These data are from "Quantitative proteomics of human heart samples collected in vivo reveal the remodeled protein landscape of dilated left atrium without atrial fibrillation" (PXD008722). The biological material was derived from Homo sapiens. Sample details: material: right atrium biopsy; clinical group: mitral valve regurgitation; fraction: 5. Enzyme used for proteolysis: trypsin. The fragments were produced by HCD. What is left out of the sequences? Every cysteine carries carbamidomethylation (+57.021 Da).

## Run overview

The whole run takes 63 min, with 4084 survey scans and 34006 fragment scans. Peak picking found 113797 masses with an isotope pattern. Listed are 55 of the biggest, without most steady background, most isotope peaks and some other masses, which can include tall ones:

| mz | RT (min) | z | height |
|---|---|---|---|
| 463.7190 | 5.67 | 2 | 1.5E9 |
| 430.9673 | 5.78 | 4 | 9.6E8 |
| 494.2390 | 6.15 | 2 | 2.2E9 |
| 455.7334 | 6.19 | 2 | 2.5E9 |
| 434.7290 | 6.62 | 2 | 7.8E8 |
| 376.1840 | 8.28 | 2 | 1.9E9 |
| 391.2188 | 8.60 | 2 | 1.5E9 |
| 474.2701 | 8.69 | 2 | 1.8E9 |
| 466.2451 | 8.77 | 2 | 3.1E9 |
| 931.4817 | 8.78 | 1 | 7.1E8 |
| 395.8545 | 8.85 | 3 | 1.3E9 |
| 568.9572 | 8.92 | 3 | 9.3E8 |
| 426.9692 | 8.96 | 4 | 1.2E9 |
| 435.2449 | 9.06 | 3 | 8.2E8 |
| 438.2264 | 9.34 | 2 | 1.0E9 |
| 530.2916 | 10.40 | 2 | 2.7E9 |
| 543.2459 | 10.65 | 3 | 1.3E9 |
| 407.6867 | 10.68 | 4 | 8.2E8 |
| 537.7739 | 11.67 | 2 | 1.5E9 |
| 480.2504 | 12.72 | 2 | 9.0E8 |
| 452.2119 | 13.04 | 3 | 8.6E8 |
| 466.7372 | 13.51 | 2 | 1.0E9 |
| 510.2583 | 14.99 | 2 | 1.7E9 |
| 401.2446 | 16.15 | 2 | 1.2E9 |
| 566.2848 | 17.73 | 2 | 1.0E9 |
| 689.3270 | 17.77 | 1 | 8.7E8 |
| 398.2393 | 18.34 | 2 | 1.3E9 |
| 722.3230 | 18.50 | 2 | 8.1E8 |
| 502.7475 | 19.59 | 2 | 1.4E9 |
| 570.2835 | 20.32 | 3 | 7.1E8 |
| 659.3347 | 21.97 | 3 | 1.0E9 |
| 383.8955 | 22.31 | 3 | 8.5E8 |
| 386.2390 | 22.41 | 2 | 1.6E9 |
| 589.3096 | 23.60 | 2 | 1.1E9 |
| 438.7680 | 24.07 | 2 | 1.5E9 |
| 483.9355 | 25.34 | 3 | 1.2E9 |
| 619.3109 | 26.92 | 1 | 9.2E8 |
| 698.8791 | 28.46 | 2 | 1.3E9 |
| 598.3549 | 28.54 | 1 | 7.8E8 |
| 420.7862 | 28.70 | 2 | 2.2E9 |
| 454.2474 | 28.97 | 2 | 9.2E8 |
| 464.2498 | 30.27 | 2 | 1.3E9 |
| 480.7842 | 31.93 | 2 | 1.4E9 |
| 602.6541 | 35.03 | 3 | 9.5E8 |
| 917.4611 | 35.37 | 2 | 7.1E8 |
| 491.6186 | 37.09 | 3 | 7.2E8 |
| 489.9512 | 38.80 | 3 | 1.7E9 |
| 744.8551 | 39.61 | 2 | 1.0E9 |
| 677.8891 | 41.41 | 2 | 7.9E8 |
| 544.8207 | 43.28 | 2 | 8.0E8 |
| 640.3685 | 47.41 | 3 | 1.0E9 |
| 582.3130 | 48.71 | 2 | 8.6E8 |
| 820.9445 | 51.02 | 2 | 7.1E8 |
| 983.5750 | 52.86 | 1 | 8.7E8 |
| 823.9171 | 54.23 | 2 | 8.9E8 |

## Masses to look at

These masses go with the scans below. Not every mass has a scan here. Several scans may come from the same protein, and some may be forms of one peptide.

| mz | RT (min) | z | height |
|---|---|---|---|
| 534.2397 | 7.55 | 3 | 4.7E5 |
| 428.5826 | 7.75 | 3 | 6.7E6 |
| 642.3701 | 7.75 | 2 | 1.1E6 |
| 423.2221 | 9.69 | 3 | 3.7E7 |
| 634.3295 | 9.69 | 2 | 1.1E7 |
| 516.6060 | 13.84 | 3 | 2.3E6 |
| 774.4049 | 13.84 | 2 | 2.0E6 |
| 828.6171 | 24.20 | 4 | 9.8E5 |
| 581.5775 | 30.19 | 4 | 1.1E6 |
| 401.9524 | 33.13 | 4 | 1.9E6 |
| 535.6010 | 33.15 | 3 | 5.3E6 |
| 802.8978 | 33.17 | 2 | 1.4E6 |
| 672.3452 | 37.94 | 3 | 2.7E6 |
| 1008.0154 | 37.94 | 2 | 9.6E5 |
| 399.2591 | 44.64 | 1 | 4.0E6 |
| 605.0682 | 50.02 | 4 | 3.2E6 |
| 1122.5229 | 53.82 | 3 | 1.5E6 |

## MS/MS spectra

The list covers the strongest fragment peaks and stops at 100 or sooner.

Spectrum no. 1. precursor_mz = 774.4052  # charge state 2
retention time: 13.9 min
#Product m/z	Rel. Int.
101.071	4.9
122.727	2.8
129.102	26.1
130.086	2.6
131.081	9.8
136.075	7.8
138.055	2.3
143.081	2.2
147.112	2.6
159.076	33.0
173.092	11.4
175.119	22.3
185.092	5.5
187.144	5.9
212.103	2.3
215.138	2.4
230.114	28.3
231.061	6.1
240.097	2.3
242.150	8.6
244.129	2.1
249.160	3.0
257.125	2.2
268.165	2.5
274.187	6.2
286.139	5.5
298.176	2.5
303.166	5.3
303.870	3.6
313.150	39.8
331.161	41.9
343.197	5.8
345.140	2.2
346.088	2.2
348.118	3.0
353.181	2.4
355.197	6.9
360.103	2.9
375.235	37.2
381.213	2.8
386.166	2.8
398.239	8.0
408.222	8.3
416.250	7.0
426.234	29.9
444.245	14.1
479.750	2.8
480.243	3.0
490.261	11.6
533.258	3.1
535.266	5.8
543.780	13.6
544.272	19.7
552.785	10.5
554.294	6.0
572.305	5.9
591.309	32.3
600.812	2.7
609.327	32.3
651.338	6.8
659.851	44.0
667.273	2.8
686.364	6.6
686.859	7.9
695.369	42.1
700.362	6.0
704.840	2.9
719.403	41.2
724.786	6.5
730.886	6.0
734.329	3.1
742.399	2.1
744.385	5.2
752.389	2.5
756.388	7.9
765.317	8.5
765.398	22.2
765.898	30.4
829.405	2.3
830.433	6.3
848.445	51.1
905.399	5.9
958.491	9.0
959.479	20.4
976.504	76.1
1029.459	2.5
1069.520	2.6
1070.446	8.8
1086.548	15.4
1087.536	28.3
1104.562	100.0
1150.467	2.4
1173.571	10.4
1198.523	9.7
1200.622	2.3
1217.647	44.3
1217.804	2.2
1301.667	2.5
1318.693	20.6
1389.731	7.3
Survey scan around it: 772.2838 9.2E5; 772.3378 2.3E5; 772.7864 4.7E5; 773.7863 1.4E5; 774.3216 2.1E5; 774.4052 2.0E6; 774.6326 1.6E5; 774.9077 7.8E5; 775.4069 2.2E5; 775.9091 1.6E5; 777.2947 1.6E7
Top candidate: SAATLQQEKTDTVR (firm, 99%)
Protein: Fibulin-1 (FBLN1, P23142)
Fragment annotation: 101.071 is imm. Q | 131.081 is a2 | 143.081 is int. AA | 159.076 is b2 | 173.092 is int. AT | 175.119 is y1 | 187.144 is int. TL-28 | 212.103 is b3-18 | 215.138 is int. TL | 230.114 is b3 | 242.150 is int. LQ | 244.129 is int. AAT | 257.125 is int. QQ | 274.187 is y2 | 303.166 is a4 | 313.150 is b4-18 | 331.161 is b4 | 343.197 is int. TLQ | 375.235 is y3 | 386.166 is int. QQE | 416.250 is a5 | 426.234 is b5-18 | 444.245 is b5 | 479.750 is y8-18^2 | 480.243 is y8-17^2 | 490.261 is y4 | 543.780 is y9-18^2 | 544.272 is y9-17^2 | 552.785 is y9^2 | 554.294 is b6-18 | 572.305 is b6 | 591.309 is y5 | 600.812 is y10-17^2 | 609.327 is y10^2 | 651.338 is y11-17^2 | 659.851 is y11^2 | 686.364 is y12-18^2 | 686.859 is y12-17^2 | 695.369 is y12^2 | 700.362 is b7 | 719.403 is y6 | 730.886 is y13^2 | 765.398 is precursor-18^2 | 765.898 is precursor-17^2 | 829.405 is b8 | 830.433 is y7-18 | 848.445 is y7 | 958.491 is y8-18 | 959.479 is y8-17 | 976.504 is y8 | 1086.548 is y9-18 | 1087.536 is y9-17 | 1104.562 is y9 | 1173.571 is b11 | 1200.622 is y10-17 | 1217.647 is y10 | 1301.667 is y11-17 | 1318.693 is y11 | 1389.731 is y12

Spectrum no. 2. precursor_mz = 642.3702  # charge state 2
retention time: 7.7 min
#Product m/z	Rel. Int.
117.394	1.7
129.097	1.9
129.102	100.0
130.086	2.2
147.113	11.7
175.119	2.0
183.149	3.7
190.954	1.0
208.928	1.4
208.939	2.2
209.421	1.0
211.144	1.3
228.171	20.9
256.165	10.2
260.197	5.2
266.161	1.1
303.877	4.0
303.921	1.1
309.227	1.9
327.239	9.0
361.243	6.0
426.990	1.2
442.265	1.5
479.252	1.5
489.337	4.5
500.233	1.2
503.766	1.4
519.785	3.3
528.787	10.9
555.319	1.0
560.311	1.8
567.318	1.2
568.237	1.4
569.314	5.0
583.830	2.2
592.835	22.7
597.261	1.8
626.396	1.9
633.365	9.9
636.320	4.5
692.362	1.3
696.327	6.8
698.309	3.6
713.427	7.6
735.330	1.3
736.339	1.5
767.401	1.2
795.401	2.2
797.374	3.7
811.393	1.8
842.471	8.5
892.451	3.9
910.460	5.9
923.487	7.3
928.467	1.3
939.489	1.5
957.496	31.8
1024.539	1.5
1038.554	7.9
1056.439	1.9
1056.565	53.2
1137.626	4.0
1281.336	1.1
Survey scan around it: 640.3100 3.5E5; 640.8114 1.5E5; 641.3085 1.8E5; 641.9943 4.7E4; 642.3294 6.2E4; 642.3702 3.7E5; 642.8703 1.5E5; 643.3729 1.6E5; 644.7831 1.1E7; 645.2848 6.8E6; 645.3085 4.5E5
Top candidate: VKVDESHKTIK (firm, 99%)
Protein: Kinectin (KTN1, Q86UP2)
Fragment annotation: 129.102 is y1-18 | 130.086 is y1-17 | 147.113 is y1 | 211.144 is b2-17 | 228.171 is b2 | 260.197 is y2 | 266.161 is int. HK | 309.227 is b3-18 | 327.239 is b3 | 361.243 is y3 | 442.265 is b4 | 479.252 is y8^2 | 489.337 is y4 | 503.766 is b9-18^2 | 519.785 is y9-18^2 | 528.787 is y9^2 | 560.311 is b10-18^2 | 569.314 is b10^2 | 583.830 is y10-18^2 | 592.835 is y10^2 | 626.396 is y5 | 633.365 is precursor-18^2 | 713.427 is y6 | 767.401 is a7 | 795.401 is b7 | 842.471 is y7 | 923.487 is b8 | 939.489 is y8-18 | 957.496 is y8 | 1024.539 is b9 | 1038.554 is y9-18 | 1056.565 is y9 | 1137.626 is b10

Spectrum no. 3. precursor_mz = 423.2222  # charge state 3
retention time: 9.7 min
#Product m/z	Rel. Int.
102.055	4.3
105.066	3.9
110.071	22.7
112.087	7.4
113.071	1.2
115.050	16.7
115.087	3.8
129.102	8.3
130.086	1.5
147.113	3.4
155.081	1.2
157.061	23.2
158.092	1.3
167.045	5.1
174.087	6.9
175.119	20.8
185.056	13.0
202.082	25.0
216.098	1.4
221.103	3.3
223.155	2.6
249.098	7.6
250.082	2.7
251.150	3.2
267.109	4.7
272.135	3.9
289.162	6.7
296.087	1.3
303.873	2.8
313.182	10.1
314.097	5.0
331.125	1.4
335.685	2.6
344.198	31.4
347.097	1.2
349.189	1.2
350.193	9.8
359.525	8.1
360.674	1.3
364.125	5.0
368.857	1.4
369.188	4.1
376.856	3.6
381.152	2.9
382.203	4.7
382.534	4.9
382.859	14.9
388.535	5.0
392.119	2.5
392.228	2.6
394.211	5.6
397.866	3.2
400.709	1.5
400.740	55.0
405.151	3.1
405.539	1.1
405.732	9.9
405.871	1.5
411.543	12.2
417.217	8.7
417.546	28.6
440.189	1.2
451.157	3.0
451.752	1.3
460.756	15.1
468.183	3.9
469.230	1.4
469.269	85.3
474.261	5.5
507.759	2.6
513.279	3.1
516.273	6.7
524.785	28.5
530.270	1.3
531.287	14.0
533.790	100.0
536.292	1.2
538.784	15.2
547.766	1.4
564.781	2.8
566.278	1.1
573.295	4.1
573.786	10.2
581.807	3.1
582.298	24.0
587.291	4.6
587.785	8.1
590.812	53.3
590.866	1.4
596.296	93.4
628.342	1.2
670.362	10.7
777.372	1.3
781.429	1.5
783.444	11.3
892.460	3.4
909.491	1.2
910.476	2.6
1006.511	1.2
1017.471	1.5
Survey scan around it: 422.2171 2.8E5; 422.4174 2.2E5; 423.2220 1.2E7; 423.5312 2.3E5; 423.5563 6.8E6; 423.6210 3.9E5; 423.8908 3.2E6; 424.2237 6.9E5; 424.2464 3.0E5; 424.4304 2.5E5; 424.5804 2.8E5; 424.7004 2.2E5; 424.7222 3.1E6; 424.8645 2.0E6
Top candidate: SNEHIRELNR (firm, 99%)
Protein: Annexin A11 (ANXA11, P50995)
Fragment annotation: 102.055 is imm. E | 110.071 is imm. H | 112.087 is imm. R-17 | 158.092 is y1-17 | 174.087 is a2 | 175.119 is y1 | 185.056 is b2-17 | 202.082 is b2 | 223.155 is int. HI-28 | 249.098 is int. EH-18 | 251.150 is int. HI | 267.109 is int. EH | 272.135 is y2-17 | 289.162 is y2 | 313.182 is y7^3 | 314.097 is b3-17 | 331.125 is b3 | 335.685 is y5-17^2 | 344.198 is y5^2 | 360.674 is b6-17^2 | 369.188 is b6^2 | 381.152 is int. NEH | 392.228 is y6-17^2 | 394.211 is y9^3 | 400.740 is y6^2 | 417.217 is precursor-18^3 | 417.546 is precursor-17^3 | 440.189 is a4 | 451.157 is b4-17 | 460.756 is y7-17^2 | 468.183 is b4 | 469.269 is y7^2 | 513.279 is y4-18 | 524.785 is y8-18^2 | 531.287 is y4 | 533.790 is y8^2 | 536.292 is int. EHIR | 581.807 is y9-18^2 | 582.298 is y9-17^2 | 590.812 is y9^2 | 670.362 is y5-17 | 783.444 is y6-17

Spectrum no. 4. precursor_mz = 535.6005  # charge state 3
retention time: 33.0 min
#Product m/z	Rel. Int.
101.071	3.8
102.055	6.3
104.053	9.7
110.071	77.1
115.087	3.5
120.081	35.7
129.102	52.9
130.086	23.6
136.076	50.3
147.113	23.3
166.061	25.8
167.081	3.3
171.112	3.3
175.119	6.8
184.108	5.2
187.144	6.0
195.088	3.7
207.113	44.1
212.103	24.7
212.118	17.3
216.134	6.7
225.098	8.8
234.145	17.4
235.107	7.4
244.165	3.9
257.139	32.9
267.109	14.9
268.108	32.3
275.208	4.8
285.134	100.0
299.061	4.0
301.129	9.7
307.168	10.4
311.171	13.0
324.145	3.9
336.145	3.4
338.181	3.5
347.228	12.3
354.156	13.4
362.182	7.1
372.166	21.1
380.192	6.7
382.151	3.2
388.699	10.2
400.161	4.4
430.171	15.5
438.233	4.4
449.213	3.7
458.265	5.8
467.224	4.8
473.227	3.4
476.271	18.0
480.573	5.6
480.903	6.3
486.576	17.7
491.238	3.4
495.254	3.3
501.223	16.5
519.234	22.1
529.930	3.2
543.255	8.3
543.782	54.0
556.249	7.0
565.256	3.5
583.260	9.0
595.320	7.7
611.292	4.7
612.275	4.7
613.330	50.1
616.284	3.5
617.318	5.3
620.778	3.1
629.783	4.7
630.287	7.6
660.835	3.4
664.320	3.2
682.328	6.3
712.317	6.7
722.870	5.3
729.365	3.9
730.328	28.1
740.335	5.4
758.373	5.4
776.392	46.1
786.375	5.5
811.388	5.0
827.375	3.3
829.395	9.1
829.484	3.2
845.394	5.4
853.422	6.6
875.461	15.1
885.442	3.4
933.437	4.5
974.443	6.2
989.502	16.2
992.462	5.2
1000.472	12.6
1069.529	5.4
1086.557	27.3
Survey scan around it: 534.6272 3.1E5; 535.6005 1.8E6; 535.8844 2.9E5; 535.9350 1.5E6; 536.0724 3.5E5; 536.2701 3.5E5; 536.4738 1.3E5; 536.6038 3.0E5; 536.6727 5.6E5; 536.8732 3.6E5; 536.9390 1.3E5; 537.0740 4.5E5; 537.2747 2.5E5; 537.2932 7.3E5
Top candidate: FHSFPNVYHELSK (firm, 99%)
Protein: Lysophospholipase-like protein 1 (LYPLAL1, Q5VWZ2)
Fragment annotation: 102.055 is imm. E | 110.071 is imm. H | 120.081 is imm. F | 129.102 is y1-18 | 130.086 is y1-17 | 136.076 is imm. Y | 147.113 is y1 | 184.108 is int. PN-28 | 207.113 is int. SF-28 | 212.103 is int. PN | 216.134 is y2-18 | 225.098 is int. HS | 234.145 is y2 | 235.107 is int. SF | 257.139 is a2 | 267.109 is int. HE | 285.134 is b2 | 301.129 is int. YH | 307.168 is y5^2 | 311.171 is int. PNV | 347.228 is y3 | 354.156 is b3-18 | 362.182 is int. HEL-18 | 372.166 is b3 | 380.192 is int. HEL | 388.699 is y6^2 | 430.171 is int. YHE | 438.233 is y7^2 | 458.265 is y4-18 | 467.224 is int. HELS | 476.271 is y4 | 486.576 is y12^3 | 491.238 is a4 | 495.254 is y8^2 | 501.223 is b4-18 | 519.234 is b4 | 543.255 is int. YHEL | 543.782 is y9^2 | 595.320 is y5-18 | 611.292 is int. PNVYH | 613.330 is y5 | 616.284 is b5 | 617.318 is y10^2 | 620.778 is b10-18^2 | 629.783 is b10^2 | 660.835 is y11^2 | 712.317 is b6-18 | 729.365 is y12^2 | 730.328 is b6 | 740.335 is int. PNVYHE | 776.392 is y6 | 811.388 is b7-18 | 829.395 is b7 | 875.461 is y7 | 974.443 is b8-18 | 989.502 is y8 | 992.462 is b8 | 1069.529 is y9-17 | 1086.557 is y9

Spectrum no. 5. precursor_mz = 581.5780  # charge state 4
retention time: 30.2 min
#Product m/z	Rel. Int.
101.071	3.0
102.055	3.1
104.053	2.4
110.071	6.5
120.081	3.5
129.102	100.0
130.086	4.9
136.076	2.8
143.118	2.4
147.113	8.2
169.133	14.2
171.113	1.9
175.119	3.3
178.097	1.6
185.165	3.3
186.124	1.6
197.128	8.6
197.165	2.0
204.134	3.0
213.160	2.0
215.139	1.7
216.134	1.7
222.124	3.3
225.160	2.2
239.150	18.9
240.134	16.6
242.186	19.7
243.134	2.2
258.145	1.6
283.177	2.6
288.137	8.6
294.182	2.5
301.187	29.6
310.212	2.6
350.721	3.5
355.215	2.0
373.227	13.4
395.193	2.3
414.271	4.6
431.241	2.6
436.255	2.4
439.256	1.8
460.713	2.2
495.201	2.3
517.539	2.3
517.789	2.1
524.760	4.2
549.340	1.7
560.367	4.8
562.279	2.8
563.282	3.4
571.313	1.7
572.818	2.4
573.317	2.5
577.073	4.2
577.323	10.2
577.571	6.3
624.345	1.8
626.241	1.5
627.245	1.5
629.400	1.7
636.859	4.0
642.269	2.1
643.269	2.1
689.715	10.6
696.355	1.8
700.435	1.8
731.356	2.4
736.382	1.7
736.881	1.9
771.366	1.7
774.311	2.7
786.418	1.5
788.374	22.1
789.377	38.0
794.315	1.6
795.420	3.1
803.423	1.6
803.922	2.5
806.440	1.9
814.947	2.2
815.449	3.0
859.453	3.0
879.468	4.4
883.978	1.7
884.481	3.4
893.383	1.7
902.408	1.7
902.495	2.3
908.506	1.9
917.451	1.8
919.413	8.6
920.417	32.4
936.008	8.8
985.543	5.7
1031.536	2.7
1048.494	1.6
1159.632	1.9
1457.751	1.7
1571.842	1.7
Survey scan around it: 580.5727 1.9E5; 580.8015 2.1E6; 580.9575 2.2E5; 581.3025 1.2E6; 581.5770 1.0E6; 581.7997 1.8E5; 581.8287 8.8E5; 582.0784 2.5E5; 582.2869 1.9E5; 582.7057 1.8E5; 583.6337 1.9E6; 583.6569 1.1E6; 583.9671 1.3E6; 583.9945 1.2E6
Top candidate: QKPVLEEQVIKESDASKIPGK (firm, 99%)
Protein: Kinectin (KTN1, Q86UP2)
Fragment annotation: 101.071 is a1 | 102.055 is imm. E | 120.081 is b2-18^2 | 129.102 is y1-18 | 130.086 is y1-17 | 147.113 is y1 | 186.124 is y2-18 | 204.134 is y2 | 239.150 is b2-18 | 240.134 is b2-17 | 283.177 is y3-18 | 301.187 is y3 | 310.212 is int. PVL | 350.721 is y7^2 | 414.271 is y4 | 436.255 is b4-17 | 439.256 is int. PVLE | 517.539 is y19^4 | 517.789 is y19^4 13C | 549.340 is b5-17 | 571.313 is y11-18^2 | 577.073 is precursor-18^4 | 577.323 is precursor-17^4 | 577.571 is precursor-17^4 13C | 624.345 is y17^3 | 629.400 is y6 | 636.859 is y12^2 | 689.715 is y19^3 | 696.355 is int. PVLEEQ | 700.435 is y7 | 803.423 is b14-18^2 | 803.922 is b14-17^2 | 806.440 is b7-18 | 814.947 is y15^2 | 815.449 is y15^2 13C | 879.468 is y16^2 | 884.481 is y9-18 | 902.495 is y9 | 936.008 is y17^2 | 985.543 is y18^2 | 1031.536 is y10 | 1159.632 is y11

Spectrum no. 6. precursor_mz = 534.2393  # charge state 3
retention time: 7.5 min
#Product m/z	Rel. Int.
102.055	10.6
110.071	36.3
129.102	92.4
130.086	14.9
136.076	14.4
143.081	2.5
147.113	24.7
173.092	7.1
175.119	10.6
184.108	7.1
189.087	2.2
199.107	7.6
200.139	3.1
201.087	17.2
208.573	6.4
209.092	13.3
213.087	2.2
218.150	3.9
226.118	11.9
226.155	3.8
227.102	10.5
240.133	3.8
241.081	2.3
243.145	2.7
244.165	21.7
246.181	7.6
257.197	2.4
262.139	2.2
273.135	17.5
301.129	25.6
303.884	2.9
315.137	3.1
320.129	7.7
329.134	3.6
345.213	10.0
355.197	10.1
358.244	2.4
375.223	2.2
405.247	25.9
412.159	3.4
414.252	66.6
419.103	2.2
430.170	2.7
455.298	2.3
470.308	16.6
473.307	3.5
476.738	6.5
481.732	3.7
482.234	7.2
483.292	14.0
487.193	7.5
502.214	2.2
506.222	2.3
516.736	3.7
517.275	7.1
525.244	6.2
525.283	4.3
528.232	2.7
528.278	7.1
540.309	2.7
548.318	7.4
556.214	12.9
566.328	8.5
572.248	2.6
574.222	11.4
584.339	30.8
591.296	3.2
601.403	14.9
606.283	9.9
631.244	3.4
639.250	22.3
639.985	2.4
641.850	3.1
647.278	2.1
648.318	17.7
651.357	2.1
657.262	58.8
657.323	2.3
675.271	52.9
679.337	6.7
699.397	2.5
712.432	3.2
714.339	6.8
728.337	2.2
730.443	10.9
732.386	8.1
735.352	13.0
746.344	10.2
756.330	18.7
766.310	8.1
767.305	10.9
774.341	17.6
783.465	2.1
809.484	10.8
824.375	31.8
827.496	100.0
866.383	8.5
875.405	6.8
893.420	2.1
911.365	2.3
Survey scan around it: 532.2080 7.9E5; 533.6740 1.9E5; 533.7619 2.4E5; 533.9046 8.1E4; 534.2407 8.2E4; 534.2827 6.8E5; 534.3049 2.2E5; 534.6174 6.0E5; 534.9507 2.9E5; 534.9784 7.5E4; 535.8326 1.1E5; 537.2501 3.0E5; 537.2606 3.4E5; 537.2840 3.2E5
Top candidate: AKECM[+15.9949]AGTSGSEEVK selected as M+1 (good, 90%)
Protein: Kinectin (KTN1, Q86UP2)
Fragment annotation: 102.055 is imm. E | 129.102 is y1-18 | 130.086 is y1-17 | 147.113 is y1 | 200.139 is b2 | 246.181 is y2 | 375.223 is y3 | 528.232 is precursor-17^3 | 572.248 is b5-64 | 591.296 is y5 | 648.318 is y6 | 735.352 is y7 | 875.405 is y9-18 | 893.420 is y9

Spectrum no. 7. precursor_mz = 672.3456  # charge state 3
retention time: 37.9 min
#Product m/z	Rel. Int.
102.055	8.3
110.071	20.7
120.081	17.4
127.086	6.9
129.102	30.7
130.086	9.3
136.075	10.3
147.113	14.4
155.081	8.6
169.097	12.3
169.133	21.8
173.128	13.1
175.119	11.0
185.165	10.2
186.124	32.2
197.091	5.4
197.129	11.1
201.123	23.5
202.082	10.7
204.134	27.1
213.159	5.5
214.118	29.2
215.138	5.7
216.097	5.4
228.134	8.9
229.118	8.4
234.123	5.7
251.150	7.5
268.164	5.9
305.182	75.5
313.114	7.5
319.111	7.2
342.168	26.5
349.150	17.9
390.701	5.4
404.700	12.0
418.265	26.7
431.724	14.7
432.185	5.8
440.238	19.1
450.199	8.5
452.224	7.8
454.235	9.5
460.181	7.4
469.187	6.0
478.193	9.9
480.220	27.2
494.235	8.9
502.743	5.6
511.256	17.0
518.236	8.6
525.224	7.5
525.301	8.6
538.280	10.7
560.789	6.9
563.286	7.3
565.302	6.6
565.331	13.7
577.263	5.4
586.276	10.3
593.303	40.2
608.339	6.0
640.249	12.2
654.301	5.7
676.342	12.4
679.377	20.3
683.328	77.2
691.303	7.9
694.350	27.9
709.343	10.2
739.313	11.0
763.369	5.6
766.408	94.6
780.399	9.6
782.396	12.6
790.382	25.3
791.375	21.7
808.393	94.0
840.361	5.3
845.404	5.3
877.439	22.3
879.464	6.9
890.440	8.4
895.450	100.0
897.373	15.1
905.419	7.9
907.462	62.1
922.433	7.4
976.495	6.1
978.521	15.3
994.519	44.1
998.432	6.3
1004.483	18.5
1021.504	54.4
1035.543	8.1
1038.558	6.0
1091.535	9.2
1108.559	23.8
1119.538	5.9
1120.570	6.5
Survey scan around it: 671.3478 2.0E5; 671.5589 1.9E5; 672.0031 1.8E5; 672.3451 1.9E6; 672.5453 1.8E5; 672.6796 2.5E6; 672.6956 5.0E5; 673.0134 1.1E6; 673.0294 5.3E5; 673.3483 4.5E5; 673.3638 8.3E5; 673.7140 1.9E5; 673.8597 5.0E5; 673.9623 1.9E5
Top candidate: VNEHITNVNVESNFITGK (firm, 99%)
Protein: Leiomodin-2 (LMOD2, Q6P5Q4)
Fragment annotation: 102.055 is imm. E | 110.071 is imm. H | 120.081 is imm. F | 129.102 is y1-18 | 130.086 is y1-17 | 147.113 is y1 | 186.124 is a2 | 197.091 is b2-17 | 197.129 is int. IT-18 | 201.123 is y4-17^2 | 202.082 is int. SN | 204.134 is y2 | 214.118 is b2 | 215.138 is int. IT | 216.097 is int. TN | 229.118 is int. VE | 251.150 is int. HI | 305.182 is y3 | 349.150 is int. SNF | 404.700 is b7^2 | 418.265 is y4 | 452.224 is a4 | 454.235 is b8^2 | 478.193 is int. ESNF | 480.220 is b4 | 494.235 is int. NEHI | 502.743 is b9-17^2 | 511.256 is b9^2 | 560.789 is b10^2 | 565.331 is y5 | 593.303 is b5 | 676.342 is b6-18 | 679.377 is y6 | 694.350 is b6 | 766.408 is y7 | 780.399 is a7 | 790.382 is b7-18 | 808.393 is b7 | 877.439 is y8-18 | 879.464 is a8 | 890.440 is b8-17 | 895.450 is y8 | 907.462 is b8 | 994.519 is y9 | 1004.483 is b9-17 | 1021.504 is b9 | 1091.535 is y10-17 | 1108.559 is y10 | 1120.570 is b10

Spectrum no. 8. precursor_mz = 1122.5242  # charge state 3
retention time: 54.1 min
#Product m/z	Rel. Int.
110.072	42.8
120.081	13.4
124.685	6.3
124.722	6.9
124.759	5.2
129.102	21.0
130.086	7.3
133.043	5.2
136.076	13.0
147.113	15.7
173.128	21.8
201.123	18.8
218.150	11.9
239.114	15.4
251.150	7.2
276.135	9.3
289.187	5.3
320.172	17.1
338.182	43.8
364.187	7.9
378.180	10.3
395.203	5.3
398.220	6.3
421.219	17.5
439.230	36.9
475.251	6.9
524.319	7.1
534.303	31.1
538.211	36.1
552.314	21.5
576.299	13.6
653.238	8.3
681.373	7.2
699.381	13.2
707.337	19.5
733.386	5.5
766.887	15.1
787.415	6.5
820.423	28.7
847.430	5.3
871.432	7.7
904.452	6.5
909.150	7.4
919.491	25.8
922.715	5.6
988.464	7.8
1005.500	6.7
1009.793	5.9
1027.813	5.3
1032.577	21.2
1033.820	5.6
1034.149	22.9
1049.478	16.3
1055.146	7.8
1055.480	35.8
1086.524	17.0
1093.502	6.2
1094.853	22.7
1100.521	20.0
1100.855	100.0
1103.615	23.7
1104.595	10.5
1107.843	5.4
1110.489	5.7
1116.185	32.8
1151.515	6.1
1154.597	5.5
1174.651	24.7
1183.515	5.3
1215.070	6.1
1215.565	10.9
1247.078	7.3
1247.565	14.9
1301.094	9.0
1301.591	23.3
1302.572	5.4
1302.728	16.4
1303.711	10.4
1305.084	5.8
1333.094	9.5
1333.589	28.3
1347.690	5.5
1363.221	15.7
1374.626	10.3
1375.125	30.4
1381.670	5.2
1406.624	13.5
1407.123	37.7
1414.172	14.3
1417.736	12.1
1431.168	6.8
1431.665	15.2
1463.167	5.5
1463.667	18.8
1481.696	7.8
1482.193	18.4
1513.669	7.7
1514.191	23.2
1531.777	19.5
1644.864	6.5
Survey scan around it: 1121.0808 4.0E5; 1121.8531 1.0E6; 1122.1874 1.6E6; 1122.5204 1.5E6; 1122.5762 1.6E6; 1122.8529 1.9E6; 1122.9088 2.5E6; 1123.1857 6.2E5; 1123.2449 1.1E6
Top candidate: no reliable match

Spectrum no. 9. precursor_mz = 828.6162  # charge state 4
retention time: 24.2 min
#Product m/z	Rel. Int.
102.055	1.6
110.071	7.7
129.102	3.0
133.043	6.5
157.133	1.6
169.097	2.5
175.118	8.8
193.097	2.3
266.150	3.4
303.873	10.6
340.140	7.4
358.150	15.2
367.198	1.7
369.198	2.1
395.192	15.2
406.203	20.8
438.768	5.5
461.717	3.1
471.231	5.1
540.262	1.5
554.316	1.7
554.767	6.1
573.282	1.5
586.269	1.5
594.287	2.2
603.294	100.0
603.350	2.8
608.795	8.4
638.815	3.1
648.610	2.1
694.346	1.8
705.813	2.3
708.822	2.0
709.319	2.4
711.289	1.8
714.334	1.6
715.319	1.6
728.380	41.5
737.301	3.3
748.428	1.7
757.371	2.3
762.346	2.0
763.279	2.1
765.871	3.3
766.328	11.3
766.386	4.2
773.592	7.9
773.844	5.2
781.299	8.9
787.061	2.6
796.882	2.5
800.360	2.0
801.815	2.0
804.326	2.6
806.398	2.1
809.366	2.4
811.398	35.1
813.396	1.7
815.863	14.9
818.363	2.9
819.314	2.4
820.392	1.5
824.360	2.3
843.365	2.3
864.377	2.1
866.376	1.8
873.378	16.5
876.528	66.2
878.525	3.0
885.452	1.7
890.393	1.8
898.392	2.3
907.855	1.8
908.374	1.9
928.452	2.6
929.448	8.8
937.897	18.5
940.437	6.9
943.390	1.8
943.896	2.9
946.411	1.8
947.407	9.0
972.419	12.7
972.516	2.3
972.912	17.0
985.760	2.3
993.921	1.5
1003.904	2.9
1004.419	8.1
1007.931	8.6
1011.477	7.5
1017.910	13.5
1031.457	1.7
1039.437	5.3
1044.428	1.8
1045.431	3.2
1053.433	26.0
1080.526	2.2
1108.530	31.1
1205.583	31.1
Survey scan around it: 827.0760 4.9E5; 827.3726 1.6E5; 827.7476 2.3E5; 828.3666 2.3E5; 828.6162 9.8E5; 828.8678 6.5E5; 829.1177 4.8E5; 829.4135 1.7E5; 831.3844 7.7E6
Top candidate: GYHLNEEGTRCVDVDECAPPAEPCGKGHR selected as M+1 (firm, 99%)
Protein: Fibulin-1 (FBLN1, P23142)
Fragment annotation: 102.055 is imm. E | 110.071 is imm. H | 133.043 is imm. C(cam) | 169.097 is int. AP | 175.118 is y1 | 193.097 is a2 | 266.150 is int. APP | 340.140 is b3-18 | 358.150 is b3 | 369.198 is y3 | 395.192 is int. PPAE | 406.203 is y7^2 | 461.717 is y8-18^2 | 471.231 is b4 | 554.316 is y5 | 554.767 is y10^2 | 594.287 is y11-18^2 | 603.294 is y11^2 | 638.815 is y12^2 | 708.822 is b12^2 | 709.319 is b12^2 13C | 766.328 is b13^2 | 811.398 is y7 | 815.863 is b14^2 | 843.365 is b7 | 864.377 is b15-18^2 | 866.376 is b23^3 | 873.378 is b15^2 | 890.393 is y16^2 | 937.897 is b16^2 | 940.437 is y8 | 947.407 is y25^3 | 1011.477 is y9 | 1017.910 is b17^2 | 1044.428 is b18-18^2 | 1053.433 is b18^2 | 1108.530 is y10 | 1205.583 is y11

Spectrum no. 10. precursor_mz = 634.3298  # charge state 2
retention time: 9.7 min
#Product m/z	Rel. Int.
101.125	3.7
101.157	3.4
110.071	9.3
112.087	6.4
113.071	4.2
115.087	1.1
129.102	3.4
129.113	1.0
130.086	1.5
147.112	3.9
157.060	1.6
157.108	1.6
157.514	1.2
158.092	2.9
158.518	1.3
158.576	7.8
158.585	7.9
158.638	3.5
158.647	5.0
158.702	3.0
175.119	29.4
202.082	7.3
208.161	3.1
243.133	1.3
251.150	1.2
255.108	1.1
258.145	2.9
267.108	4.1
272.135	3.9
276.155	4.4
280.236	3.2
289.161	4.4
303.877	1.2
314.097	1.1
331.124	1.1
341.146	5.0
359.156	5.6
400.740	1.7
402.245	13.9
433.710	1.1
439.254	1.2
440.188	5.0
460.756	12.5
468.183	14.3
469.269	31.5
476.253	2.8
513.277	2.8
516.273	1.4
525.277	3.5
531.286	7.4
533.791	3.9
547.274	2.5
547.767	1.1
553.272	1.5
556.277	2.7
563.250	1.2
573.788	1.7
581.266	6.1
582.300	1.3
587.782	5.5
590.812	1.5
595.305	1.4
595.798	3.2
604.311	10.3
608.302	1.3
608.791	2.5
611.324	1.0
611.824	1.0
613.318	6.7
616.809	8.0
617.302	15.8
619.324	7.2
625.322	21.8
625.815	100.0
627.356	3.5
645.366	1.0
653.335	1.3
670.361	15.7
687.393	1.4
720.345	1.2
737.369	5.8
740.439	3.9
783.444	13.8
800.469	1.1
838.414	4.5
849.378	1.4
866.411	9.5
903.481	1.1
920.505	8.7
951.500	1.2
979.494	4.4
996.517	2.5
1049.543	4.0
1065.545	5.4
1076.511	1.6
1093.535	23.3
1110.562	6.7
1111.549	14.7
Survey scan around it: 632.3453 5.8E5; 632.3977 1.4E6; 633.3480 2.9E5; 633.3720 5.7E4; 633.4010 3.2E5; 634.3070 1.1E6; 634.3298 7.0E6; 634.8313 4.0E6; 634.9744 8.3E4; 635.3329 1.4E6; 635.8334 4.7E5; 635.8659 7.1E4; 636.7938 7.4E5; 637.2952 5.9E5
Same neutral mass as scan 3, in a different charge state and at about the same time. The peaks in common include that scan's b4, y1, y2, y4, y6^2, y7^2, y8^2 and y9^2.
Top candidate: SNEHIRELNR (firm, 99%)
Protein: Annexin A11 (ANXA11, P50995)
Fragment annotation: 110.071 is imm. H | 112.087 is imm. R-17 | 129.113 is imm. R | 157.108 is y1-18 | 158.092 is y1-17 | 175.119 is y1 | 202.082 is b2 | 243.133 is int. EL | 251.150 is int. HI | 267.108 is int. EH | 272.135 is y2-17 | 289.161 is y2 | 314.097 is b3-17 | 331.124 is b3 | 400.740 is y6^2 | 402.245 is y3 | 433.710 is b7^2 | 440.188 is a4 | 460.756 is y7-17^2 | 468.183 is b4 | 469.269 is y7^2 | 513.277 is y4-18 | 525.277 is y8-17^2 | 531.286 is y4 | 533.791 is y8^2 | 547.274 is b9^2 | 553.272 is a5 | 581.266 is b5 | 582.300 is y9-17^2 | 590.812 is y9^2 | 625.322 is precursor-18^2 | 625.815 is precursor-17^2 | 670.361 is y5-17 | 687.393 is y5 | 720.345 is b6-17 | 737.369 is b6 | 783.444 is y6-17 | 800.469 is y6 | 838.414 is a7 | 849.378 is b7-17 | 866.411 is b7 | 920.505 is y7-17 | 951.500 is a8 | 979.494 is b8 | 1049.543 is y8-17 | 1065.545 is a9 | 1076.511 is b9-17 | 1093.535 is b9

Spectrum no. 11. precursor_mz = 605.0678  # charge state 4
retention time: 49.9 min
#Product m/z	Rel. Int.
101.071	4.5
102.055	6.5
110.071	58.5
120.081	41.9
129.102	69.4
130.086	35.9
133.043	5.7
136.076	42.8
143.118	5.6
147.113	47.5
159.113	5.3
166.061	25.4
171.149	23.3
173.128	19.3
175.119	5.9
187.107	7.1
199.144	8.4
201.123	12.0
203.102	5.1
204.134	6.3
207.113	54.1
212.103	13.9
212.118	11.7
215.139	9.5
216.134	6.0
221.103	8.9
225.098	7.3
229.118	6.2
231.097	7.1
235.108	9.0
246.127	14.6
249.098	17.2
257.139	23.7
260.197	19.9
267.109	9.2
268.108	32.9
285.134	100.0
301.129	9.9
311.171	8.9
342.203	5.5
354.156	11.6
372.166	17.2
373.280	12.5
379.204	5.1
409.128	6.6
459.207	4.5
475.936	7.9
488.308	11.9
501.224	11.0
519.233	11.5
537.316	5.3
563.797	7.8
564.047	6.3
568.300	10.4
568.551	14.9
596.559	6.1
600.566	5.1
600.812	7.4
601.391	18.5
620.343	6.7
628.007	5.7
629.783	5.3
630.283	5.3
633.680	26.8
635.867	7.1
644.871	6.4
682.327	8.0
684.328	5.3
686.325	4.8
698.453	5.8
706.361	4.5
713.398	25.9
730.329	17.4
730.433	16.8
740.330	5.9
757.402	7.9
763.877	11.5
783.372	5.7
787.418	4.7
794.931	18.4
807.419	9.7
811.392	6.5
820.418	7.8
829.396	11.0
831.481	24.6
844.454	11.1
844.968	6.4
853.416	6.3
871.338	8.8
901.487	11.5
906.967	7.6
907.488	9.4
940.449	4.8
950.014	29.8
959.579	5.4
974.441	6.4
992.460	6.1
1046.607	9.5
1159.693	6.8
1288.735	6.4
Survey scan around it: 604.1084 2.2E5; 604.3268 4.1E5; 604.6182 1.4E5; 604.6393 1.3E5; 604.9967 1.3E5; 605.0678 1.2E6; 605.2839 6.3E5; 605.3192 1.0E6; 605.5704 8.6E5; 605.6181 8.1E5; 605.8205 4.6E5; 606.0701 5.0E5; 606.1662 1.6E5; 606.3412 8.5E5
Compared with scan 4, the neutral mass is about 812.46 Da heavier. Recurring here: that scan's b2, b3, b4, b6, b7, b8, b10^2 and y1. Shifted by that mass, divided by the ion's charge: scan 4's y2 to 1046.607 (y9 here), y3 to 1159.693 (y10 here), y4 to 1288.735 (y11 here), y5^2 to 713.398 (y12^2 here), y6^2 to 794.931 (y13^2 here).
Top candidate: FHSFPNVYHELSKTELDILK (firm, 99%)
Protein: Lysophospholipase-like protein 1 (LYPLAL1, Q5VWZ2)
Fragment annotation: 102.055 is imm. E | 110.071 is imm. H | 120.081 is imm. F | 129.102 is y1-18 | 130.086 is y1-17 | 136.076 is imm. Y | 147.113 is y1 | 173.128 is int. LS-28 | 201.123 is int. LS | 203.102 is int. TE-28 | 207.113 is int. SF-28 | 212.103 is int. PN | 216.134 is int. SK | 225.098 is int. HS | 229.118 is int. LD | 231.097 is int. TE | 235.108 is int. SF | 249.098 is int. HE-18 | 257.139 is a2 | 260.197 is y2 | 267.109 is int. HE | 285.134 is b2 | 301.129 is int. YH | 311.171 is int. PNV | 342.203 is int. LDI | 354.156 is b3-18 | 372.166 is b3 | 373.280 is y3 | 459.207 is int. TELD | 475.936 is y12^3 | 488.308 is y4 | 501.224 is b4-18 | 519.233 is b4 | 568.300 is y19^4 | 568.551 is y19^4 13C | 600.566 is precursor-18^4 | 600.812 is precursor-17^4 | 601.391 is y5 | 629.783 is b10^2 | 630.283 is b10^2 13C | 633.680 is y16^3 | 635.867 is y11-18^2 | 644.871 is y11^2 | 682.327 is b17^3 | 686.325 is b11^2 | 713.398 is y12^2 | 730.329 is b6 | 730.433 is y6 | 740.330 is int. PNVYHE | 757.402 is y19^3 | 794.931 is y13^2 | 811.392 is b7-18 | 829.396 is b7 | 831.481 is y7 | 901.487 is y15^2 | 950.014 is y16^2 | 959.579 is y8 | 992.460 is b8 | 1046.607 is y9 | 1159.693 is y10 | 1288.735 is y11

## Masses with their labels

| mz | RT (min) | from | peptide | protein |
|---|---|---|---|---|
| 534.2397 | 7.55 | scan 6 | AKECM[+15.9949]AGTSGSEEVK selected as M+1 | KTN1 |
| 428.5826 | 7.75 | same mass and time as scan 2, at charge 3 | VKVDESHKTIK | KTN1 |
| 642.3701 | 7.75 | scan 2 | VKVDESHKTIK | KTN1 |
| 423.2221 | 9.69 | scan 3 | SNEHIRELNR | ANXA11 |
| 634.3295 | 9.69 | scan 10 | SNEHIRELNR | ANXA11 |
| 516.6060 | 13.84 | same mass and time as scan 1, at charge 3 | SAATLQQEKTDTVR | FBLN1 |
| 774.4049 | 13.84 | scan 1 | SAATLQQEKTDTVR | FBLN1 |
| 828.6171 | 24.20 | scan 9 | GYHLNEEGTRCVDVDECAPPAEPCGKGHR selected as M+1 | FBLN1 |
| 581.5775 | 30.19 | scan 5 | QKPVLEEQVIKESDASKIPGK | KTN1 |
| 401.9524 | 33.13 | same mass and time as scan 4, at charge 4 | FHSFPNVYHELSK | LYPLAL1 |
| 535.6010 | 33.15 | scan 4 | FHSFPNVYHELSK | LYPLAL1 |
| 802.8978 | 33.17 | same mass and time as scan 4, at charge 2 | FHSFPNVYHELSK | LYPLAL1 |
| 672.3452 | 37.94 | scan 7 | VNEHITNVNVESNFITGK | LMOD2 |
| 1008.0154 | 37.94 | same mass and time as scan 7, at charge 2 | VNEHITNVNVESNFITGK | LMOD2 |
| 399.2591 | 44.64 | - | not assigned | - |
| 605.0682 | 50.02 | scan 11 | FHSFPNVYHELSKTELDILK | LYPLAL1 |
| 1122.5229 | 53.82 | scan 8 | not assigned | - |

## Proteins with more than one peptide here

- Scans 1 and 9: 2 peptides of Fibulin-1 (FBLN1, P23142). These scans cover residues 344-372 and 563-576 of its 703 residues.
- Scans 2, 5 and 6: 3 peptides of Kinectin (KTN1, Q86UP2). These scans cover residues 121-141, 1102-1116 and 1166-1176 of its 1357 residues.
- Scans 4 and 11: 2 peptides of Lysophospholipase-like protein 1 (LYPLAL1, Q5VWZ2). These scans cover residues 203-222 of its 237 residues.